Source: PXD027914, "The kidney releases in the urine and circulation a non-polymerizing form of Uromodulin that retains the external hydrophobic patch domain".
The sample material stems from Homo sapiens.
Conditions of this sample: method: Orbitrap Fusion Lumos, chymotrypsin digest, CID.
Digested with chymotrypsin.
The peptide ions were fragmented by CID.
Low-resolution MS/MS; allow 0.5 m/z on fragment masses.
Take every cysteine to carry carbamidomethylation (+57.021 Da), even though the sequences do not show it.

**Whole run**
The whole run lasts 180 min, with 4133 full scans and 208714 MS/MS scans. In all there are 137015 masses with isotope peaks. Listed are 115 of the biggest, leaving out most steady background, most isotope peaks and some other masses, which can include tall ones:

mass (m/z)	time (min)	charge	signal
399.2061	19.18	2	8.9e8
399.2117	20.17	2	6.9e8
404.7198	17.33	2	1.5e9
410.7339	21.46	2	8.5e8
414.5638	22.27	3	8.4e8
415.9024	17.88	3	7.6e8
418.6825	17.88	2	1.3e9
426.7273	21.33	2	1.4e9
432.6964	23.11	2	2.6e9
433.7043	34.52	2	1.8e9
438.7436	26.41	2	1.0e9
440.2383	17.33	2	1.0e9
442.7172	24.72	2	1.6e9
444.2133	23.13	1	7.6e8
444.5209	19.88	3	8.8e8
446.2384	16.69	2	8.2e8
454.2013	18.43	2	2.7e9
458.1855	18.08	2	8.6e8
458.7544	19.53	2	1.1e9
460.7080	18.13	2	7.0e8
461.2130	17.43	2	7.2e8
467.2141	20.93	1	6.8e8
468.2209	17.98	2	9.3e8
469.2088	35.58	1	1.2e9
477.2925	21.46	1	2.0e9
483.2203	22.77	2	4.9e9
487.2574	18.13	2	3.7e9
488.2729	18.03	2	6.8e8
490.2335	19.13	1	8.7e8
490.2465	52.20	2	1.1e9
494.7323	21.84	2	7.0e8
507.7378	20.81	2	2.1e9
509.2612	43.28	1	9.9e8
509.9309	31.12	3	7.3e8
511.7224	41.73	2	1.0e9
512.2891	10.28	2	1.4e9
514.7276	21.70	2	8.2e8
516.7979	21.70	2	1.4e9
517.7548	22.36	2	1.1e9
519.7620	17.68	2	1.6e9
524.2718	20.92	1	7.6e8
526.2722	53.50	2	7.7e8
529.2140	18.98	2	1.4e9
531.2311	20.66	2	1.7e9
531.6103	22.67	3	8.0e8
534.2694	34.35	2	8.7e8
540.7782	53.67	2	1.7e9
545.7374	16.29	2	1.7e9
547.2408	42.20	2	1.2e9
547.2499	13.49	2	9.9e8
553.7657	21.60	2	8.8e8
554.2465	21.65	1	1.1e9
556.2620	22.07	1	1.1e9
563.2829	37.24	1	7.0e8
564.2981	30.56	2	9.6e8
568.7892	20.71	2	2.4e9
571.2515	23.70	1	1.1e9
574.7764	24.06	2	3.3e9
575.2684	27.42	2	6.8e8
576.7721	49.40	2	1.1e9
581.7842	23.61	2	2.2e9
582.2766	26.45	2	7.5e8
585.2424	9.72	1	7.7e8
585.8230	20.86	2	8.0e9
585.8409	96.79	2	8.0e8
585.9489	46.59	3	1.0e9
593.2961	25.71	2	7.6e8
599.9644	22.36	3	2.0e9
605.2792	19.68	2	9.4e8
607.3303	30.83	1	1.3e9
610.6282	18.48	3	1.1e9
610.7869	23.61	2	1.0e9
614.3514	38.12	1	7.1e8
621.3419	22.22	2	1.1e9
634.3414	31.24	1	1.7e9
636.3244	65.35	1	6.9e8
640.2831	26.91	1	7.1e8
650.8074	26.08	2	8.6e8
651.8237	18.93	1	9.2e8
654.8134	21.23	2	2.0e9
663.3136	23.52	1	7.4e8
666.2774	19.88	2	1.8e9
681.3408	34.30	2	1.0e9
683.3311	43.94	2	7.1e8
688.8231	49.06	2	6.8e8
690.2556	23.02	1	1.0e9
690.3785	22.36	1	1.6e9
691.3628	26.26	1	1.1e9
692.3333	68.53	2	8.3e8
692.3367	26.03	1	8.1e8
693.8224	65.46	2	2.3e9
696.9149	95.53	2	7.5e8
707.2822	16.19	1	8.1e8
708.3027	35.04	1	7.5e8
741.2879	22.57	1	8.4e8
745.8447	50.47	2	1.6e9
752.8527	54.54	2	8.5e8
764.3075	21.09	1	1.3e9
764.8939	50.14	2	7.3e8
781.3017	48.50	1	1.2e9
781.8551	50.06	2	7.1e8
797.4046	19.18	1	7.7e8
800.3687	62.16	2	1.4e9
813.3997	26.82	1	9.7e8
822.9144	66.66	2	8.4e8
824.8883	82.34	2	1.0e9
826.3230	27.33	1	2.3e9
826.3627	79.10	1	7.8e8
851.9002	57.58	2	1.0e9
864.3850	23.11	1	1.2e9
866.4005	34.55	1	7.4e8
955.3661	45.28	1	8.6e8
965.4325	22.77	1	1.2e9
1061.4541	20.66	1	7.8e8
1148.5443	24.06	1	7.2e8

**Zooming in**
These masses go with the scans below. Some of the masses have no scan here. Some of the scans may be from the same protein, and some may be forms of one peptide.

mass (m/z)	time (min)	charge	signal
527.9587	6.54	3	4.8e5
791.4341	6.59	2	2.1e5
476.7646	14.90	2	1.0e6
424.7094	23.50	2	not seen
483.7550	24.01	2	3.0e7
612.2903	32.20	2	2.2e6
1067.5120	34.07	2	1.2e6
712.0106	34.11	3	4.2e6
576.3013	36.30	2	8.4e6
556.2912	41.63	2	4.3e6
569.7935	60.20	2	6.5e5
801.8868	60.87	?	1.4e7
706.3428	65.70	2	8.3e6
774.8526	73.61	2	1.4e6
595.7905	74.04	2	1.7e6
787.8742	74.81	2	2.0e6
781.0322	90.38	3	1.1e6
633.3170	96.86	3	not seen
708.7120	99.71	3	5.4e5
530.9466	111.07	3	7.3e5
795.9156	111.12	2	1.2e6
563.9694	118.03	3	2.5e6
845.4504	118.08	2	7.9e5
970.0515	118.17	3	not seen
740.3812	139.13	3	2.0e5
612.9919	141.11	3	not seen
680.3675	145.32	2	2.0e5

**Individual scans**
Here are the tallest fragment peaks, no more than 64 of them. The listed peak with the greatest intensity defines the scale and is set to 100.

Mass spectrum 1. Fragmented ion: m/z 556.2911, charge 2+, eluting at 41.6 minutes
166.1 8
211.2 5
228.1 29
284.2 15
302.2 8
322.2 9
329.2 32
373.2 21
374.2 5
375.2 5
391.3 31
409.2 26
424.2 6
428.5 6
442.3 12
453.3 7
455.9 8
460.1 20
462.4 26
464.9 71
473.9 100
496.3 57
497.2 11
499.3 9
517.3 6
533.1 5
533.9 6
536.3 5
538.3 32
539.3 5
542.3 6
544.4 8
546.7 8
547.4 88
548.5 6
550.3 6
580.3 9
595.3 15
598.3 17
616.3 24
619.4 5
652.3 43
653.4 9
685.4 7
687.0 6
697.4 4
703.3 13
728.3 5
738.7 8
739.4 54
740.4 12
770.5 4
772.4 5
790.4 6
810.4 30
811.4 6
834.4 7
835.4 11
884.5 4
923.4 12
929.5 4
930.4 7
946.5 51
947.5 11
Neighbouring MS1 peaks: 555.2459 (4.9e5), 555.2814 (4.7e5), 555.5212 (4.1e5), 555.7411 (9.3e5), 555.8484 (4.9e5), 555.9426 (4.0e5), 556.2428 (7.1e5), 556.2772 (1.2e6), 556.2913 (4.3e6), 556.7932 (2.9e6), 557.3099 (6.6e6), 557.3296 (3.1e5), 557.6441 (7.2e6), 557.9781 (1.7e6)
Ranking:
1. STLASGVSSRF | firm, 99%
Ion assignments: 166.1 = y1, 284.2 = b3-18, 302.2 = b3, 322.2 = y2, 373.2 = b4, 374.2 = b4+i, 409.2 = y3, 442.3 = b5-18, 460.1 = b5, 462.4 = y9^2, 473.9 = b10^2, 496.3 = y4, 497.2 = y4+i, 499.3 = b6-18, 517.3 = b6, 547.4 = precursor-18^2, 595.3 = y5, 598.3 = b7-18, 616.3 = b7, 652.3 = y6, 653.4 = y6+i, 685.4 = b8-18, 703.3 = b8, 739.4 = y7, 740.4 = y7+i, 772.4 = b9-18, 790.4 = b9, 810.4 = y8, 811.4 = y8+i, 923.4 = y9, 929.5 = b10-17, 946.5 = b10, 947.5 = b10+i

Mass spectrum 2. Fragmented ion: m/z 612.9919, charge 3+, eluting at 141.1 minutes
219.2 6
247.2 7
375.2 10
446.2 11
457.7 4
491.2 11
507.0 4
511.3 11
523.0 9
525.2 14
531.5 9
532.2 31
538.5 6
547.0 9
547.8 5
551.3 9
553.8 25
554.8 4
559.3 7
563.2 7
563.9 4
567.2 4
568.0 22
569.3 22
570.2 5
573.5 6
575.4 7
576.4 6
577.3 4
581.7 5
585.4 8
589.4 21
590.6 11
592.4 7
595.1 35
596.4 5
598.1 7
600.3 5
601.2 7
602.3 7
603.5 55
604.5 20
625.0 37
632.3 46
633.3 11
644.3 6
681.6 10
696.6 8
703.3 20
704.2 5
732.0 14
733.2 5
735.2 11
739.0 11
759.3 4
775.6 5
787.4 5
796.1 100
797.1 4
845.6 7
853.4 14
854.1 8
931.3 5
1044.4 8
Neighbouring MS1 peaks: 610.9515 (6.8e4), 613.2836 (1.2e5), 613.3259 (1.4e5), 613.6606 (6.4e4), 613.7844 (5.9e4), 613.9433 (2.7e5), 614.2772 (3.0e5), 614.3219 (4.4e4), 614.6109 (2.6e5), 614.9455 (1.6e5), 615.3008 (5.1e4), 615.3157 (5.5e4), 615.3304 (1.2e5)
Ranking:
1. FVNDIFERIAGEASRL | firm, 99%
Ion assignments: 219.2 = a2, 247.2 = b2, 375.2 = y3, 446.2 = y4, 511.3 = b8^2, 551.3 = y10^2, 568.0 = b9^2, 569.3 = b15^3, 575.4 = y5, 589.4 = b5, 590.6 = b5+i, 603.5 = b10^2, 625.0 = y11^2, 632.3 = y6, 633.3 = y6+i, 681.6 = y12^2, 696.6 = b12^2, 703.3 = y7, 704.2 = y7+i, 732.0 = b13^2, 739.0 = y13^2, 775.6 = b14^2, 796.1 = y14^2, 845.6 = y15^2, 853.4 = b15^2

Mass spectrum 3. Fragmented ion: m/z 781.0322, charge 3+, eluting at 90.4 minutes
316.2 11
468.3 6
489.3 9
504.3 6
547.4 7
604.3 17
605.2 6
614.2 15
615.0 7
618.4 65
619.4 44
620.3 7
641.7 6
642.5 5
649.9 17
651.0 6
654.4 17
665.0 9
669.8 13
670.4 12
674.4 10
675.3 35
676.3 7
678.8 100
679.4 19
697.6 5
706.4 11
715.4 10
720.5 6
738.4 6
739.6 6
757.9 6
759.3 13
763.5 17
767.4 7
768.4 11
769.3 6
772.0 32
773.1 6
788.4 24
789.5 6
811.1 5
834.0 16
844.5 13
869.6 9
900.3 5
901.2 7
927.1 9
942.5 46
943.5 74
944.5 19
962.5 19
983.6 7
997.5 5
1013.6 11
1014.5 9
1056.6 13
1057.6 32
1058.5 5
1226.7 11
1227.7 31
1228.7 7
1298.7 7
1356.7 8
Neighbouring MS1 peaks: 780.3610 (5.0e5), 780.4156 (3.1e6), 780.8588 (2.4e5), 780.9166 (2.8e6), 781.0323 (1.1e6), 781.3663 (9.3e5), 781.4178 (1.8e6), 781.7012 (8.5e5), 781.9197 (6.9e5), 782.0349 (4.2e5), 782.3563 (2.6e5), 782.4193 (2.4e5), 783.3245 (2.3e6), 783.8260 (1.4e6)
Ranking:
1. GEKPELPDGGDDDDIIADISNR | good, 90%
Ion assignments: 489.3 = y4, 604.3 = y5, 605.2 = y5+i, 654.4 = b6, 675.3 = y6, 676.3 = y6+i, 738.4 = y14^2, 768.4 = b15-18^2, 788.4 = y7, 789.5 = y7+i, 834.0 = b16^2, 844.5 = y16^2, 869.6 = b17^2, 927.1 = b18^2, 962.5 = b10-18, 983.6 = b19^2

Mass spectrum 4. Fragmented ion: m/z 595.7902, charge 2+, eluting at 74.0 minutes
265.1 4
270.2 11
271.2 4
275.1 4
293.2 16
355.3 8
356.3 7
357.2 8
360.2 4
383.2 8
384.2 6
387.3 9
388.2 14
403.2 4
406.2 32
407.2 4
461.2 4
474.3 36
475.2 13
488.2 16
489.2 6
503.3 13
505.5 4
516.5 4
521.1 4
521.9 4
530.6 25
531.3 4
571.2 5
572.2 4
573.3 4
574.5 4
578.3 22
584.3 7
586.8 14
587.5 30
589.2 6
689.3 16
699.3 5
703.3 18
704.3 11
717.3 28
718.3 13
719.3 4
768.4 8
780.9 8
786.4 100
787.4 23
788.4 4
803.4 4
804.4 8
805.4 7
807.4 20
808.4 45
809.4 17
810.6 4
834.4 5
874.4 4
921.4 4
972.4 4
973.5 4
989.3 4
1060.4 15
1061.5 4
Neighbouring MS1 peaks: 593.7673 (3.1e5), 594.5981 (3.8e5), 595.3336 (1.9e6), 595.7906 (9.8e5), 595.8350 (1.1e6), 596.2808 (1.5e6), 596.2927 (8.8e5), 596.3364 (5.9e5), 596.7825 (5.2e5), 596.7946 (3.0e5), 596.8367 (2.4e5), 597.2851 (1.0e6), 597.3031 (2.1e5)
Ranking:
1. DIQMTQSPASL | firm, 99%
Ion assignments: 357.2 = b3, 387.3 = y4, 474.3 = y5, 475.2 = y5+i, 488.2 = b4, 489.2 = b4+i, 571.2 = b5-18, 584.3 = y6-18, 586.8 = precursor-18^2, 589.2 = b5, 689.3 = a6, 699.3 = b6-18, 703.3 = y7, 717.3 = b6, 718.3 = b6+i, 786.4 = b7-18, 804.4 = b7, 834.4 = y8, 972.4 = b9

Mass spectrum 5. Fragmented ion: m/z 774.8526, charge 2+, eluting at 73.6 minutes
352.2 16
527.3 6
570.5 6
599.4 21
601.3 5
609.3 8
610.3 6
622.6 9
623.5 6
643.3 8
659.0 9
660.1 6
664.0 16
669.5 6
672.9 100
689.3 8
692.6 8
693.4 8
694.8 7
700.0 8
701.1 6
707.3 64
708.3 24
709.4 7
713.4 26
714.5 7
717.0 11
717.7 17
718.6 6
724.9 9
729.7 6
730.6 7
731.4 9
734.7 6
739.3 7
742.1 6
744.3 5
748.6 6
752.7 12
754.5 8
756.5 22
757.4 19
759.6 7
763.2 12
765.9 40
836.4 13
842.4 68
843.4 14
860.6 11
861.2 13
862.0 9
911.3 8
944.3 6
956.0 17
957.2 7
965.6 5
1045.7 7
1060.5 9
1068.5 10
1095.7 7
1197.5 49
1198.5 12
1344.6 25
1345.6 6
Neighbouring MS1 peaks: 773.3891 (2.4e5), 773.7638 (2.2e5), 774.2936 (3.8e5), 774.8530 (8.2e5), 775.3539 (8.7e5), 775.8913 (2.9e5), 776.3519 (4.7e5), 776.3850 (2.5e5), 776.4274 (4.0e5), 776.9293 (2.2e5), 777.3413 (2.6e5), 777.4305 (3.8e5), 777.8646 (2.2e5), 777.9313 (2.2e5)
Ranking:
1. RIQEGEEPEEFW | firm, 99%
Ion assignments: 352.2 = y2, 527.3 = b4, 599.4 = b10^2, 610.3 = y4, 672.9 = b11^2, 689.3 = y5-18, 707.3 = y5, 708.3 = y5+i, 713.4 = b6, 714.5 = b6+i, 765.9 = precursor-18^2, 836.4 = y6, 842.4 = b7, 843.4 = b7+i, 1068.5 = b9, 1197.5 = b10, 1198.5 = b10+i, 1344.6 = b11, 1345.6 = b11+i

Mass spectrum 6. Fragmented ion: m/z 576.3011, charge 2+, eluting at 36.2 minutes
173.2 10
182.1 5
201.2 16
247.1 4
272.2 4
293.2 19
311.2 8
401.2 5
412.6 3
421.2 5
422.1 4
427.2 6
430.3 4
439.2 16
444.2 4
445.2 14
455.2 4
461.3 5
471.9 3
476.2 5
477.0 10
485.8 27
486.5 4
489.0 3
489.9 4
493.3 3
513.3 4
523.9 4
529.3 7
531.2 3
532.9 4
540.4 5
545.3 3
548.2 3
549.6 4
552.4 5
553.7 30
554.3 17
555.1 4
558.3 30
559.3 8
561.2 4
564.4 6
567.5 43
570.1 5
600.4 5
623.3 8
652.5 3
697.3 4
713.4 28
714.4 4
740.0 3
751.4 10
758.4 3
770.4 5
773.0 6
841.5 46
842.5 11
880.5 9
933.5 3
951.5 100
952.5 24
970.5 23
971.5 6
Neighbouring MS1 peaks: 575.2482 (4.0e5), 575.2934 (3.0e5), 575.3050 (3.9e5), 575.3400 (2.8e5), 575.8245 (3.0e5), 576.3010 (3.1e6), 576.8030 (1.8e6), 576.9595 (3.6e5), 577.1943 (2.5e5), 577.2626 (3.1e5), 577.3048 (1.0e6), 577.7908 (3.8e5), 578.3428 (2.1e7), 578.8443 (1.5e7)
Ranking:
1. TVAEKALQEY | firm, 99%
Ion assignments: 173.2 = a2, 182.1 = y1, 201.2 = b2, 272.2 = b3, 293.2 = y2-18, 311.2 = y2, 401.2 = b4, 439.2 = y3, 485.8 = b9^2, 529.3 = b5, 552.4 = y4, 567.5 = precursor-18^2, 600.4 = b6, 623.3 = y5, 713.4 = b7, 714.4 = b7+i, 751.4 = y6, 841.5 = b8, 842.5 = b8+i, 880.5 = y7, 933.5 = y8-18, 951.5 = y8, 970.5 = b9, 971.5 = b9+i

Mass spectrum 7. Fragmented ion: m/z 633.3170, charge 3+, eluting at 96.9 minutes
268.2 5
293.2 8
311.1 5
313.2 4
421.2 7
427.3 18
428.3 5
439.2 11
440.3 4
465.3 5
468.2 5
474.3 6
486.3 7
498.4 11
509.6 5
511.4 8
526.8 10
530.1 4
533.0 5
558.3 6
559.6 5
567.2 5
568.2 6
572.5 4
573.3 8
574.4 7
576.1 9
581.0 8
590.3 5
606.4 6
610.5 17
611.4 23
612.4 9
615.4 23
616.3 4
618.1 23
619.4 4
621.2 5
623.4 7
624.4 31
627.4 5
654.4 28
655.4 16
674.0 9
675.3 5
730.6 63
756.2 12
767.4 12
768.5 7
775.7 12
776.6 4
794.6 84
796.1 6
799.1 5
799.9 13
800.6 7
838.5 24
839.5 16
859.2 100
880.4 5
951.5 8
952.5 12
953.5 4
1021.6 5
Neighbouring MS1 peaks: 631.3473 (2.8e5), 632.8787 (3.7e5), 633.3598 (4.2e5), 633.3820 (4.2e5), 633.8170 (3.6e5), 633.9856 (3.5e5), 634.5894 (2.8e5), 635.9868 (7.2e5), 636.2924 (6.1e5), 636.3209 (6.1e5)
Compared with scan 6, the neutral mass is about 746.34 Da heavier. The peaks in common include scan 6's y2, y3, y5, y7 and y8. Moved by the same mass, divided by the ion's charge: scan 6's b9^2 to 859.2 (b15^2 here).
Ranking:
1. NPKFMETVAEKALQEY | firm, 99%
Ion assignments: 293.2 = y2-18, 311.1 = y2, 421.2 = y3-18, 439.2 = y3, 440.3 = y3+i, 474.3 = b8^2, 573.3 = b15^3, 618.1 = b5, 623.4 = y5, 674.0 = b12^2, 730.6 = b13^2, 794.6 = b14^2, 859.2 = b15^2, 880.4 = y7, 951.5 = y8

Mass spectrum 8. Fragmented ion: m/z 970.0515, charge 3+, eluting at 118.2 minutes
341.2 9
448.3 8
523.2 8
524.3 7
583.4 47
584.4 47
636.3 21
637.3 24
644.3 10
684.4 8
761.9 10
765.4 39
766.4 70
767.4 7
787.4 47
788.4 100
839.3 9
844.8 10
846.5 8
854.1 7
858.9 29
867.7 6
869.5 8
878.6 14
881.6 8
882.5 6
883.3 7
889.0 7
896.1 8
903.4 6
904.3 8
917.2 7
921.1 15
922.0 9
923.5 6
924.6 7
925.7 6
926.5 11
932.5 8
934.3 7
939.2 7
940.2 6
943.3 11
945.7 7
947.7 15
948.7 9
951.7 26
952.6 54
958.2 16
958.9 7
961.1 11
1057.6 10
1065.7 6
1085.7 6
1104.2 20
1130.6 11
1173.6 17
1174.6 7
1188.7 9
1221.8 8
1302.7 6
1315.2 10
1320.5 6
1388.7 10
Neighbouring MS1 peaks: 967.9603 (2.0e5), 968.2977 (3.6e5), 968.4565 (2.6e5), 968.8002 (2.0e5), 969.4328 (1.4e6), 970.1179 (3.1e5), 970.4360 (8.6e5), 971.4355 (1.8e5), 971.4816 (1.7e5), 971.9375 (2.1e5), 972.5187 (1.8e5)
Ranking: unknown

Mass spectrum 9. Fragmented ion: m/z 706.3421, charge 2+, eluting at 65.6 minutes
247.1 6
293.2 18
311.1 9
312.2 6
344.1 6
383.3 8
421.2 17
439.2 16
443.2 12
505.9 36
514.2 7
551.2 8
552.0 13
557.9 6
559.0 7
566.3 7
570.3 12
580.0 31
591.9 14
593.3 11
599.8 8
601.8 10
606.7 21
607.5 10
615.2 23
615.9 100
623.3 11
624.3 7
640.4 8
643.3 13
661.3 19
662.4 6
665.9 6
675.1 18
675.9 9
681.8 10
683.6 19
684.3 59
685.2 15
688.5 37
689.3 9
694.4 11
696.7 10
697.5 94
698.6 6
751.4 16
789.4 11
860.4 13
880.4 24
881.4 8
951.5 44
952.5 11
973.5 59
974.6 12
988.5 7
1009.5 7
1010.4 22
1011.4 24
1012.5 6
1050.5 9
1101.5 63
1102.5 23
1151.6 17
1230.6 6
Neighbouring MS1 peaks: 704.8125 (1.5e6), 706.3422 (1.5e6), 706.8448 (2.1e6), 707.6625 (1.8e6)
Against scan 6, the neutral mass is about 260.08 Da heavier. Recurring here: that scan's y2, y3, y5, y6, y7 and y8. Moved by the same mass: scan 6's b4 to 661.3 (b6 here), b5 to 789.4 (b7 here), b6 to 860.4 (b8 here), b7 to 973.5 (b9 here), b8 to 1101.5 (b10 here).
Ranking:
1. METVAEKALQEY | firm, 99%
Ion assignments: 293.2 = y2-18, 311.1 = y2, 344.1 = b3-18, 421.2 = y3-18, 439.2 = y3, 443.2 = b4-18, 514.2 = b5-18, 551.2 = b10^2, 615.9 = b11^2, 623.3 = y5, 643.3 = b6-18, 661.3 = b6, 662.4 = b6+i, 697.5 = precursor-18^2, 751.4 = y6, 789.4 = b7, 860.4 = b8, 880.4 = y7, 881.4 = y7+i, 951.5 = y8, 952.5 = y8+i, 973.5 = b9, 974.6 = b9+i, 1050.5 = y9, 1101.5 = b10, 1102.5 = b10+i, 1151.6 = y10, 1230.6 = b11

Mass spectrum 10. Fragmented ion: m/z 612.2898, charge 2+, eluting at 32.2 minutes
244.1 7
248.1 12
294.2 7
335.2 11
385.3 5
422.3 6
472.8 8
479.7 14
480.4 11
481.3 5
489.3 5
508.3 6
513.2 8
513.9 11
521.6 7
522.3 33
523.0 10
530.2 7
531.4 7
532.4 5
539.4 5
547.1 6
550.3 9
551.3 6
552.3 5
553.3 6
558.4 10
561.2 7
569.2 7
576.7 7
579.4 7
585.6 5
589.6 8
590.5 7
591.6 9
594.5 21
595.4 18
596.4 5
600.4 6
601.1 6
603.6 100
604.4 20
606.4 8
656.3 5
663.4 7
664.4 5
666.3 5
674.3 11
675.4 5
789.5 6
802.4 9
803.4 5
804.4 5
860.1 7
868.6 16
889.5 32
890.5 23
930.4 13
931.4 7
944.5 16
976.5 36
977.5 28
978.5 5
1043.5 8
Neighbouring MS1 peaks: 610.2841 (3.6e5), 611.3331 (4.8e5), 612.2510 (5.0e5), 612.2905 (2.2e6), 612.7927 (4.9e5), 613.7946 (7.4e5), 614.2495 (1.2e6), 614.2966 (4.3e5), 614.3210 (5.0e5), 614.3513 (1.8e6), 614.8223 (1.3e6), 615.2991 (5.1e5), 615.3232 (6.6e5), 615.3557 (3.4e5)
Ranking:
1. SCSPELQQKF | firm, 99%
Ion assignments: 248.1 = b2, 294.2 = y2, 335.2 = b3, 422.3 = y3, 479.7 = y8-18^2, 550.3 = y4, 561.2 = b5, 603.6 = precursor-18^2, 656.3 = b6-18, 663.4 = y5, 674.3 = b6, 675.4 = b6+i, 802.4 = b7, 803.4 = b7+i, 889.5 = y7, 930.4 = b8, 931.4 = b8+i, 976.5 = y8, 977.5 = y8+i

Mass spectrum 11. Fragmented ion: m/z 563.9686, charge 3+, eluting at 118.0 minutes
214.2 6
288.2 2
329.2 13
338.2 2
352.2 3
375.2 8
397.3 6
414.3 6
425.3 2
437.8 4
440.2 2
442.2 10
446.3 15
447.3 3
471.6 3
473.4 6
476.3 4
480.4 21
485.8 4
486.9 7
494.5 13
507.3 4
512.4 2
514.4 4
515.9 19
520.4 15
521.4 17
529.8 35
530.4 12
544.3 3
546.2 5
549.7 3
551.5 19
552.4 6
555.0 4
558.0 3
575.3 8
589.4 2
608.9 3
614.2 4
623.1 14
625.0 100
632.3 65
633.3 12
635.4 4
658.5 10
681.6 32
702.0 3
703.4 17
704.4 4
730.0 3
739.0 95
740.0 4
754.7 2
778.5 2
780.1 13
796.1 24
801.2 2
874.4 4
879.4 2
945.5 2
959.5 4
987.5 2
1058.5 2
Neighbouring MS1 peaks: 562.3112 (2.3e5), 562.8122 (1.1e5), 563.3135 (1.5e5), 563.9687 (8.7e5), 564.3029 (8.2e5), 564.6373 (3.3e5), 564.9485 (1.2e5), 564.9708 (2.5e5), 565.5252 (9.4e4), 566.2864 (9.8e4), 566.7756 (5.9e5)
Against scan 2, this peptide measures about 147.07 Da lighter. Shared peaks include that scan's y5, y6, y7, y10^2, y11^2, y12^2, y13^2 and y14^2. Moved by the same mass, divided by the ion's charge: scan 2's b5 to 442.2 (b4 here), b8^2 to 437.8 (b7^2 here), b9^2 to 494.5 (b8^2 here), b10^2 to 529.8 (b9^2 here), b12^2 to 623.1 (b11^2 here).
Ranking:
1. VNDIFERIAGEASRL | firm, 99%
Ion assignments: 214.2 = b2, 288.2 = y2, 329.2 = b3, 352.2 = y7^2, 375.2 = y3, 414.3 = a4, 437.8 = b7^2, 442.2 = b4, 446.3 = y4, 447.3 = y4+i, 494.5 = b8^2, 520.4 = b14^3, 529.8 = b9^2, 551.5 = y10^2, 575.3 = y5, 589.4 = b5, 623.1 = b11^2, 625.0 = y11^2, 632.3 = y6, 633.3 = y6+i, 658.5 = b12^2, 681.6 = y12^2, 702.0 = b13^2, 703.4 = y7, 704.4 = y7+i, 739.0 = y13^2, 780.1 = b14^2, 796.1 = y14^2, 874.4 = b7, 987.5 = b8, 1058.5 = b9

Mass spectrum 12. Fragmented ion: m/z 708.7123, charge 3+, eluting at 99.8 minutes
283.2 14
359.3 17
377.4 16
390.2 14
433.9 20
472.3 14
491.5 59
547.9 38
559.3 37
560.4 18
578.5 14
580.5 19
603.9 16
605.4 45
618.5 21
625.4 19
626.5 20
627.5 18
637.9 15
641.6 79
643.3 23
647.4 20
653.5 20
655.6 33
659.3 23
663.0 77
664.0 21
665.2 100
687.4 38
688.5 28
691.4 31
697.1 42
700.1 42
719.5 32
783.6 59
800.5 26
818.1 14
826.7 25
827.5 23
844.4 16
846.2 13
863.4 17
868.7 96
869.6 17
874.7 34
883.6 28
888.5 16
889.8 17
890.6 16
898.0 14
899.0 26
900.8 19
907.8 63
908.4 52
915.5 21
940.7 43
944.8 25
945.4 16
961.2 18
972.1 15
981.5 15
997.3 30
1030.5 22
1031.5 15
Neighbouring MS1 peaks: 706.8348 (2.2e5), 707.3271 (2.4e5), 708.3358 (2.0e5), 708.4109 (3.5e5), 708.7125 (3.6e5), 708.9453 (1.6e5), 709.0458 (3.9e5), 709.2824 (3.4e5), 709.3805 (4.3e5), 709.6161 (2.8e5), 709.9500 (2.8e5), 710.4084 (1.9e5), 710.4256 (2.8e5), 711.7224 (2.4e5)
Ranking:
1. SPRFHQLDIDDLQSIRAL | firm, 99%
Ion assignments: 359.3 = y3, 377.4 = b6^2, 433.9 = b7^2, 472.3 = y4, 491.5 = b8^2, 547.9 = b9^2, 559.3 = y5, 560.4 = y5+i, 605.4 = b10^2, 625.4 = b5, 663.0 = b11^2, 665.2 = b17^3, 687.4 = y6, 719.5 = b12^2, 783.6 = b13^2, 800.5 = y7, 883.6 = b15^2 or y15-18^2, 915.5 = y8, 981.5 = b8, 997.3 = b17^2, 1030.5 = y9, 1031.5 = y9+i

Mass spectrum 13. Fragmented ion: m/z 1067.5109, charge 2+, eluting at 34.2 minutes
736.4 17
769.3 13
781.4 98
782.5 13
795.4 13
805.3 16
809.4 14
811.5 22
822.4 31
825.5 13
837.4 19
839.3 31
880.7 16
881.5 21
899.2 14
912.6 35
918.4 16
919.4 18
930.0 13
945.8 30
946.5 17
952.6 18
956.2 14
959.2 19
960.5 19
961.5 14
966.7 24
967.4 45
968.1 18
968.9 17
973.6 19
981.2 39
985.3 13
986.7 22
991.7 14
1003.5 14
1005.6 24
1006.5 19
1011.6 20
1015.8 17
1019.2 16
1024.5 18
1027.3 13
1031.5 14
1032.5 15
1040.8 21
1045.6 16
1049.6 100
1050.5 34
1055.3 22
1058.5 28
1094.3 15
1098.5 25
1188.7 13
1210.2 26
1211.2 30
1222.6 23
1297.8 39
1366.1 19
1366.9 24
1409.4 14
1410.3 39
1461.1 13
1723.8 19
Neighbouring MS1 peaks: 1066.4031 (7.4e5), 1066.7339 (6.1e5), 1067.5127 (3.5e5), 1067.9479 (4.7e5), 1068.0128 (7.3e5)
Ranking:
1. STSGSSNTDTGKVTGTLETKY | good, 90%
Ion assignments: 736.4 = y6-18, 809.4 = a9, 811.5 = y7, 837.4 = b9, 912.6 = y8, 930.0 = y18^2, 973.6 = y19^2, 1011.6 = y9, 1058.5 = precursor-18^2, 1222.6 = b13, 1297.8 = y12, 1723.8 = b18

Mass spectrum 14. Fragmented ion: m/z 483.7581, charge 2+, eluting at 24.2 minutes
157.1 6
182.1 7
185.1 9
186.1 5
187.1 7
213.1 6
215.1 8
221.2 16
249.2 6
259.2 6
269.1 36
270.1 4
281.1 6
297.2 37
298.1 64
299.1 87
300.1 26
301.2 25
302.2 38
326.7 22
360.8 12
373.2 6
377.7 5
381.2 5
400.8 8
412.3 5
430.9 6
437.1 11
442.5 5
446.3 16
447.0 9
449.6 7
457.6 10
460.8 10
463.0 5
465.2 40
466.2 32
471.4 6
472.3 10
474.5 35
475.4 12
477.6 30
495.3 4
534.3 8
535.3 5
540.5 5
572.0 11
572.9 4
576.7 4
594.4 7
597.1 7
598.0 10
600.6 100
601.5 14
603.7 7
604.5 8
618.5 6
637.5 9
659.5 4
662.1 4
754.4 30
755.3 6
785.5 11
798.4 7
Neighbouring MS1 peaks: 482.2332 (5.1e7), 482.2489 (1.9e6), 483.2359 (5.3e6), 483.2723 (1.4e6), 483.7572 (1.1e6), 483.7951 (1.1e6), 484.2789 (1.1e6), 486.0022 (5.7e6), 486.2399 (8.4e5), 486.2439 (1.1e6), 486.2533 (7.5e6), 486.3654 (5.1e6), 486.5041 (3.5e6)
Ranking:
1. IVCVANKY | good, 90%
Ion assignments: 182.1 = y1, 185.1 = a2, 213.1 = b2, 298.1 = y5^2, 373.2 = b3, 472.3 = b4, 474.5 = precursor-18^2, 495.3 = y4, 594.4 = y5, 754.4 = y6, 755.3 = y6+i, 785.5 = b7

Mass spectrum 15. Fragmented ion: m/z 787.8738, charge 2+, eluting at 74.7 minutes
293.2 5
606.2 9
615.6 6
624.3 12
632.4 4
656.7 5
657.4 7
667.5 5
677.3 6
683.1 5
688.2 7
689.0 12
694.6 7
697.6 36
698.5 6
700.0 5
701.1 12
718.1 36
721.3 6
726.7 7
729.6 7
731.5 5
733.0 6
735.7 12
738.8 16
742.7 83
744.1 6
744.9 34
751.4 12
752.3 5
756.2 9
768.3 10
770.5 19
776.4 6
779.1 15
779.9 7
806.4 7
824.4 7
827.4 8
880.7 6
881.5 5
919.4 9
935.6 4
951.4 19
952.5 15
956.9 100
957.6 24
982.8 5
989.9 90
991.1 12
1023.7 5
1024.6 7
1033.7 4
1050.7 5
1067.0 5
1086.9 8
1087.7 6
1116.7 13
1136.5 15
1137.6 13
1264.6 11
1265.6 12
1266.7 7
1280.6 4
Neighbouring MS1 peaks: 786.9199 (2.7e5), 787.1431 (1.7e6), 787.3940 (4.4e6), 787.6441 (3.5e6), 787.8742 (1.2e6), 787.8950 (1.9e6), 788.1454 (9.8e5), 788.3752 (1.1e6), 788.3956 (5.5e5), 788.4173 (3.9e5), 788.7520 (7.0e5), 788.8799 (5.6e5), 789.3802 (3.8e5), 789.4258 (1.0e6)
Compared with scan 9, the neutral mass is about 163.06 Da heavier. Shared peaks include scan 9's y6, y8 and y9. Shifted by that mass, divided by the ion's charge: scan 9's b6 to 824.4 (b7 here), b7 to 952.5 (b8 here), b9 to 1136.5 (b10 here), b10 to 1264.6 (b11 here), b11^2 to 697.6 (b12^2 here).
Ranking:
1. FM(ox)ETVAEKALQEY | firm, 99%
Ion assignments: 293.2 = y2-18, 606.2 = b5-18, 624.3 = b5, 677.3 = b6-18, 697.6 = b12^2, 751.4 = y6, 752.3 = y6+i, 779.1 = precursor-18^2, 806.4 = b7-18, 824.4 = b7, 951.4 = y8, 952.5 = b8, 1050.7 = y9, 1136.5 = b10, 1137.6 = b10+i, 1264.6 = b11, 1280.6 = y11

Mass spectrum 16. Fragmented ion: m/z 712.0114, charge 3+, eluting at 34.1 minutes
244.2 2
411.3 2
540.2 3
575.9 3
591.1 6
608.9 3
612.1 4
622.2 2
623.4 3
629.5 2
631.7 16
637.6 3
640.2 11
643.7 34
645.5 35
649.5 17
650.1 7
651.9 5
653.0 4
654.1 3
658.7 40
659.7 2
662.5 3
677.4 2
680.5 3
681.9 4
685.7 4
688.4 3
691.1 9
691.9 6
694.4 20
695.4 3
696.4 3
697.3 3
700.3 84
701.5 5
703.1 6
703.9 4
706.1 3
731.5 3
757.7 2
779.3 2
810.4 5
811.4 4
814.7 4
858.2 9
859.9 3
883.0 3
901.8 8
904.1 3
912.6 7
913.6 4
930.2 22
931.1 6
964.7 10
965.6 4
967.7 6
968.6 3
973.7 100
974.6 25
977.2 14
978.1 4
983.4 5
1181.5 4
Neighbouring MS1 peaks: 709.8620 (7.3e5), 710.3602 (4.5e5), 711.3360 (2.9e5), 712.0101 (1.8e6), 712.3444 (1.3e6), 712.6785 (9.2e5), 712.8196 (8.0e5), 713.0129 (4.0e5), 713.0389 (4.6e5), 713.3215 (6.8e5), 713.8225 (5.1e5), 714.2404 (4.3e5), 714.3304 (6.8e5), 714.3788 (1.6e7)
Ranking:
1. STSGSSNTDTGKVTGTLETKY | firm, 99%
Ion assignments: 411.3 = y3, 540.2 = y4, 649.5 = y12^2 or y19^3, 662.5 = b14^2, 691.1 = b15^2, 694.4 = a8, 858.2 = y16^2, 930.2 = y18^2, 964.7 = y19-18^2, 973.7 = y19^2, 977.2 = b20^2

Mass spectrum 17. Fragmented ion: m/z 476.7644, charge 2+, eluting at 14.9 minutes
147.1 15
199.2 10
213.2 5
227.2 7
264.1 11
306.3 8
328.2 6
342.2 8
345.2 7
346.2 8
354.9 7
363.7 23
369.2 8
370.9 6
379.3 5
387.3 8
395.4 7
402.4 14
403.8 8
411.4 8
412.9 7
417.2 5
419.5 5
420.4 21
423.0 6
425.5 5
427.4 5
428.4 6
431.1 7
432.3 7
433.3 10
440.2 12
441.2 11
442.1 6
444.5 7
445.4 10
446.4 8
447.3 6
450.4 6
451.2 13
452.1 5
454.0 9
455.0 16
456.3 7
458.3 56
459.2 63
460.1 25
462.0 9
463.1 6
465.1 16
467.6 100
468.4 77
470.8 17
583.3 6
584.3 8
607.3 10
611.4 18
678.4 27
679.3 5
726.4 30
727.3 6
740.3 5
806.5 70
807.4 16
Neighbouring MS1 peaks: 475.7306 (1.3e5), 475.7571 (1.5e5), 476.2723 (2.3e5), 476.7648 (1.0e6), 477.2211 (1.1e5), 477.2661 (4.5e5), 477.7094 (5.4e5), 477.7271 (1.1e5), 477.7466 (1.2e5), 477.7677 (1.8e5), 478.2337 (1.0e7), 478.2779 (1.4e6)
Ranking:
1. ILDHGAAKQ | firm, 99%
Ion assignments: 147.1 = y1, 199.2 = a2, 227.2 = b2, 306.3 = y6^2, 328.2 = y3-18, 342.2 = b3, 346.2 = y3, 363.7 = y7^2, 417.2 = y4, 420.4 = y8^2, 456.3 = y5-18, 467.6 = precursor-18^2, 607.3 = b6, 611.4 = y6, 678.4 = b7, 679.3 = b7+i, 726.4 = y7, 727.3 = y7+i, 806.5 = b8, 807.4 = b8+i

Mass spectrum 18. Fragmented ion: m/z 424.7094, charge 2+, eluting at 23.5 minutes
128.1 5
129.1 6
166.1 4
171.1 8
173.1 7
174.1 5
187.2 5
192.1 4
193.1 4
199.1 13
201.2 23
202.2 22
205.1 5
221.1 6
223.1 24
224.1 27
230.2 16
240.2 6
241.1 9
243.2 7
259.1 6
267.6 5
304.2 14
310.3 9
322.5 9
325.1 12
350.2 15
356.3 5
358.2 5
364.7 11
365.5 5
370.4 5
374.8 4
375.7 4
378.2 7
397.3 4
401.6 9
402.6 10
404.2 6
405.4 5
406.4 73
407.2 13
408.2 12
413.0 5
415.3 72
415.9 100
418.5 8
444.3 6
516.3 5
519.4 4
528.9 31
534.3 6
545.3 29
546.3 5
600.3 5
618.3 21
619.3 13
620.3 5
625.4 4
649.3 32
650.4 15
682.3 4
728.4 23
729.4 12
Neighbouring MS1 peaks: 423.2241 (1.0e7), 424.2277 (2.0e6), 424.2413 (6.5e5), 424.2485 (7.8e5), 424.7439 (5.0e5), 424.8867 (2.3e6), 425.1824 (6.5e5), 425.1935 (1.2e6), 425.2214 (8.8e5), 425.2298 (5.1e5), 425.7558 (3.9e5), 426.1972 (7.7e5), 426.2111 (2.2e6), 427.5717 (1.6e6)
Ranking: no reliable match

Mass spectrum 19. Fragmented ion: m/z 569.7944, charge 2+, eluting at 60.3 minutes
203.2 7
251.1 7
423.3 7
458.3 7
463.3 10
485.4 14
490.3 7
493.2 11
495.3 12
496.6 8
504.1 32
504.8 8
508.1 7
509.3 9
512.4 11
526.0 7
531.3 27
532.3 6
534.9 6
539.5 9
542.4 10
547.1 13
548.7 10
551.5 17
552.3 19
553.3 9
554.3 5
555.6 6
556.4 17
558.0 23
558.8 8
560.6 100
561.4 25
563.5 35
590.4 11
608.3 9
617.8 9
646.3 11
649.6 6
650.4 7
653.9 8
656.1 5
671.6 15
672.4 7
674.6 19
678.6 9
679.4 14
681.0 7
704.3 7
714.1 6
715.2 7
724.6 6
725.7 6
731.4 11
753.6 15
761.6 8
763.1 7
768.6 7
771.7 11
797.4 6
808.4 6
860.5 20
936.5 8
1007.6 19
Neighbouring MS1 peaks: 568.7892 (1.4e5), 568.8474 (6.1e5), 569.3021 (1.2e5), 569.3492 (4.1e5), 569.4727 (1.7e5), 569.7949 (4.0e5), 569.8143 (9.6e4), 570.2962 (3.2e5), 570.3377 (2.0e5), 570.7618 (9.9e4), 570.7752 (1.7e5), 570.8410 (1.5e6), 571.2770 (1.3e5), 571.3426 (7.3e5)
Ranking:
1. FMETVAEKAL | firm, 99%
Ion assignments: 203.2 = y2, 251.1 = a2, 504.1 = b9^2, 509.3 = b4, 531.3 = y5, 532.3 = y5+i, 560.6 = precursor-18^2, 608.3 = b5, 679.4 = b6, 731.4 = y7, 808.4 = b7, 860.5 = y8, 936.5 = b8, 1007.6 = b9

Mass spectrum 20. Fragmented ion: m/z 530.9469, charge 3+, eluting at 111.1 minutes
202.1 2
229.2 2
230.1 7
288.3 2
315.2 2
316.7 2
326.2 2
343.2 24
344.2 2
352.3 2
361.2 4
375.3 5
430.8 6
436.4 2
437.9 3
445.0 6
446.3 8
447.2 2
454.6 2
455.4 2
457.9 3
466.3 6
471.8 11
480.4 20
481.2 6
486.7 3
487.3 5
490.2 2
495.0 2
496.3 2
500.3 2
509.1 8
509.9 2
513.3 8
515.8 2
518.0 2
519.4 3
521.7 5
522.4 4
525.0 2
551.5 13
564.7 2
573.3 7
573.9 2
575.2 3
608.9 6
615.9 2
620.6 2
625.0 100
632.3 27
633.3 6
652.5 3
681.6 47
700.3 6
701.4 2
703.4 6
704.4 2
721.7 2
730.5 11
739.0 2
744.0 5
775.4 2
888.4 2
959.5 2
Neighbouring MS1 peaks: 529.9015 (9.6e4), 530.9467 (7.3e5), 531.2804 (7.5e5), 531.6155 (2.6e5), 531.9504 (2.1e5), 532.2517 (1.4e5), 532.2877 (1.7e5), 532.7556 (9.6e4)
Relative to scan 11, this peptide measures about 99.07 Da lighter. The peaks in common include that scan's y5, y6, y7, y7^2, y10^2, y11^2, y12^2 and y13^2. Shifted by that mass: scan 11's b3 to 230.1 (b2 here), b4 to 343.2 (b3 here), b5 to 490.2 (b4 here), b7 to 775.4 (b6 here), b8 to 888.4 (b7 here).
Ranking:
1. NDIFERIAGEASRL | firm, 99%
Ion assignments: 230.1 = b2, 343.2 = b3, 352.3 = y7^2, 375.3 = y3, 445.0 = b7^2, 446.3 = y4, 447.2 = y4+i, 480.4 = b8^2, 490.2 = b4, 551.5 = y10^2, 573.3 = b10^2, 575.2 = y5, 608.9 = b11^2, 625.0 = y11^2, 632.3 = y6, 633.3 = y6+i, 652.5 = b12^2, 681.6 = y12^2, 703.4 = y7, 704.4 = y7+i, 730.5 = b13^2, 739.0 = y13^2, 775.4 = b6, 888.4 = b7, 959.5 = b8

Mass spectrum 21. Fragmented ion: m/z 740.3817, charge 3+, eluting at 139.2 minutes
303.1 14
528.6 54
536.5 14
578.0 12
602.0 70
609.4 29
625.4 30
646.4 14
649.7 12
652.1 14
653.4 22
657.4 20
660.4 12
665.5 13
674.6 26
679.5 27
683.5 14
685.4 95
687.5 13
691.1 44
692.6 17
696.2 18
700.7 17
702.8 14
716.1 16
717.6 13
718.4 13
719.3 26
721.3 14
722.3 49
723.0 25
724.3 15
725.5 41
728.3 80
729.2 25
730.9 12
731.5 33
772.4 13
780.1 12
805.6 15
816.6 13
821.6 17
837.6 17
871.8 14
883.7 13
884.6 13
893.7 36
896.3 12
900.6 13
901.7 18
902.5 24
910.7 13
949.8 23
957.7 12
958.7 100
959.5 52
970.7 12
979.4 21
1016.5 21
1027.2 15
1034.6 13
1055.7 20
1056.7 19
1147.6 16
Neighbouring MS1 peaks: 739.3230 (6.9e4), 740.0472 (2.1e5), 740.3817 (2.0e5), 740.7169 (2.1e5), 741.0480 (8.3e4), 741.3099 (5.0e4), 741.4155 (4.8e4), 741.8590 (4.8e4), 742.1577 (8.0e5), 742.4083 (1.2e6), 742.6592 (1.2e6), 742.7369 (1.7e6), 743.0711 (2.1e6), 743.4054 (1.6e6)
Ranking:
1. GSCKLIEEVMIGEDKLIHF via the M+1 peak | firm, 99%
Ion assignments: 303.1 = y2, 536.5 = y9^2, 602.0 = y10^2, 657.4 = y5, 685.4 = b18^3, 716.1 = y12^2, 721.3 = y18^3, 772.4 = y6, 893.7 = y15^2, 901.7 = y7, 957.7 = y16^2, 958.7 = b17^2 or y8, 1016.5 = b9, 1027.2 = b18^2, 1147.6 = b10

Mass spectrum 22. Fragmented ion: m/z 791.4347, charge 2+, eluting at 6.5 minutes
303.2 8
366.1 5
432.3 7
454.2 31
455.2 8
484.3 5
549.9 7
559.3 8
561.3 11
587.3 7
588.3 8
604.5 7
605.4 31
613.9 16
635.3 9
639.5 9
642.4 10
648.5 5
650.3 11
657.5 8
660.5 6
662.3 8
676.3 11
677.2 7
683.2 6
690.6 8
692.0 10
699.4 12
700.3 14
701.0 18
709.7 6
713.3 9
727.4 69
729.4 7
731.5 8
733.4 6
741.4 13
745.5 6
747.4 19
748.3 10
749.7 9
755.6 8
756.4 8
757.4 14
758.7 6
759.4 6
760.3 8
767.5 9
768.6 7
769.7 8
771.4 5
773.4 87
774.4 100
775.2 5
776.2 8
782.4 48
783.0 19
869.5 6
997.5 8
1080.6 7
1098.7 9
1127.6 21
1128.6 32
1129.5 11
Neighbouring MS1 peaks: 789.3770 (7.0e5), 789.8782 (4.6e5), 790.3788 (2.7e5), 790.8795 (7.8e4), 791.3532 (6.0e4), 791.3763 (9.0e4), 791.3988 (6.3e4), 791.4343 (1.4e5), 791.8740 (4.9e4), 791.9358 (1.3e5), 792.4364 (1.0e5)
Ranking:
1. SPNTGKKSGKIKSSY | firm, 99%
Ion assignments: 484.3 = y4, 613.9 = b12^2, 642.4 = y12^2, 699.4 = y13^2, 701.0 = b14^2, 713.3 = b7, 869.5 = y8, 997.5 = y9, 1080.6 = b11-18, 1098.7 = b11

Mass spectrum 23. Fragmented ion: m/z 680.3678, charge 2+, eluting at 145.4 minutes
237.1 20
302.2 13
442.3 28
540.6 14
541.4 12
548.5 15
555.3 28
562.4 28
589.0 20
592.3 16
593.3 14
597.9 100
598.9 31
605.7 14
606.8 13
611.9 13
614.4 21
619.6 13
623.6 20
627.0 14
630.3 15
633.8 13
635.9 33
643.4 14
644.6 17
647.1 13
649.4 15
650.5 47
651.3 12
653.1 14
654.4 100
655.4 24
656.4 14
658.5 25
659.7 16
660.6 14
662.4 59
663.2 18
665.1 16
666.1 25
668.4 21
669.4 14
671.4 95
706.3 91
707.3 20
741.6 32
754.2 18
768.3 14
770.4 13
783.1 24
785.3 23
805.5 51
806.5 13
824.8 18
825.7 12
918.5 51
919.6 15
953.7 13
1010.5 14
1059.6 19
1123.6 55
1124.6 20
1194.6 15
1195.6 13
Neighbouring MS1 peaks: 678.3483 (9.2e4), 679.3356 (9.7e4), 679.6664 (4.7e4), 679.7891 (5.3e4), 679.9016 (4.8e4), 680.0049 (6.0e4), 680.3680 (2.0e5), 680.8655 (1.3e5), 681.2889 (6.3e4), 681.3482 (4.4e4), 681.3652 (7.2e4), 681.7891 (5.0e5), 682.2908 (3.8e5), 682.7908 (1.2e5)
Ranking:
1. GGLDVLVNNAGIAF | firm, 99%
Ion assignments: 237.1 = y2, 442.3 = b5, 555.3 = b6, 592.3 = y6, 654.4 = b7, 655.4 = b7+i, 671.4 = precursor-18^2, 706.3 = y7, 707.3 = y7+i, 805.5 = y8, 806.5 = y8+i, 918.5 = y9, 919.6 = y9+i, 1010.5 = b11, 1123.6 = b12, 1124.6 = b12+i, 1194.6 = b13, 1195.6 = b13+i

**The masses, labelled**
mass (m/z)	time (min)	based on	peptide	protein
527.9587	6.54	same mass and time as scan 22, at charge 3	SPNTGKKSGKIKSSY	VDAC2
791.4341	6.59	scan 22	SPNTGKKSGKIKSSY	VDAC2
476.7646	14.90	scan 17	ILDHGAAKQ	SCIN
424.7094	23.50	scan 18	unassigned	-
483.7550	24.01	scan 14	IVCVANKY	-
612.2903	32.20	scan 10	SCSPELQQKF	CBR1
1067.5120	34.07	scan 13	STSGSSNTDTGKVTGTLETKY	VDAC2
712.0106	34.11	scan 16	STSGSSNTDTGKVTGTLETKY	VDAC2
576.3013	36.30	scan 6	TVAEKALQEY	CLU
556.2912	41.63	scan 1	STLASGVSSRF	-
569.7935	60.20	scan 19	FMETVAEKAL	CLU
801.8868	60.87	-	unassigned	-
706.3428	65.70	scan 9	METVAEKALQEY	CLU
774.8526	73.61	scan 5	RIQEGEEPEEFW	SCIN
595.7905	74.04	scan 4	DIQMTQSPASL	-
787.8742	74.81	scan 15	FM(ox)ETVAEKALQEY	CLU
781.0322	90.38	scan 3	GEKPELPDGGDDDDIIADISNR	SCIN
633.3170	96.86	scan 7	NPKFMETVAEKALQEY	CLU
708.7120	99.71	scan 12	SPRFHQLDIDDLQSIRAL	CBR1 (or a close relative)
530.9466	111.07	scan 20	NDIFERIAGEASRL	H2BC5 (or a close relative)
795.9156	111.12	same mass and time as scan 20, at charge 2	NDIFERIAGEASRL	H2BC5 (or a close relative)
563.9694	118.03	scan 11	VNDIFERIAGEASRL	H2BC5 (or a close relative)
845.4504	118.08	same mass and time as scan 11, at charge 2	VNDIFERIAGEASRL	H2BC5 (or a close relative)
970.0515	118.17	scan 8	unassigned	-
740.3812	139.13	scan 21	GSCKLIEEVMIGEDKLIHF via the M+1 peak	CCT2
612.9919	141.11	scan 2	FVNDIFERIAGEASRL	H2BC5 (or a close relative)
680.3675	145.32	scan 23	GGLDVLVNNAGIAF	CBR1

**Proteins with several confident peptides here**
- Scans 2, 11 and 20: 3 peptides of Histone H2B type 1-D (H2BC5, P58876). These scans cover residues 66-81 of its 126 residues. Each could also come from a close relative.
- Scans 3, 5 and 17: 3 peptides of Scinderin (SCIN, Q9Y6U3). These scans cover residues 225-246, 284-292 and 579-590 of its 715 residues.
- Scans 6, 7, 9, 15 and 19: 5 peptides of Clusterin (CLU, P10909). These scans cover residues 427-442 of its 449 residues.
- Scans 10, 12 and 23: 3 peptides of Carbonyl reductase [NADPH] 1 (CBR1, P16152). These scans cover residues 56-73, 82-95 and 149-158 of its 277 residues. 1 of the peptides could also come from a close relative.
- Scans 13, 16 and 22: 2 peptides of Non-selective voltage-gated ion channel VDAC2 (VDAC2, P45880). These scans cover residues 53-73 and 115-129 of its 294 residues.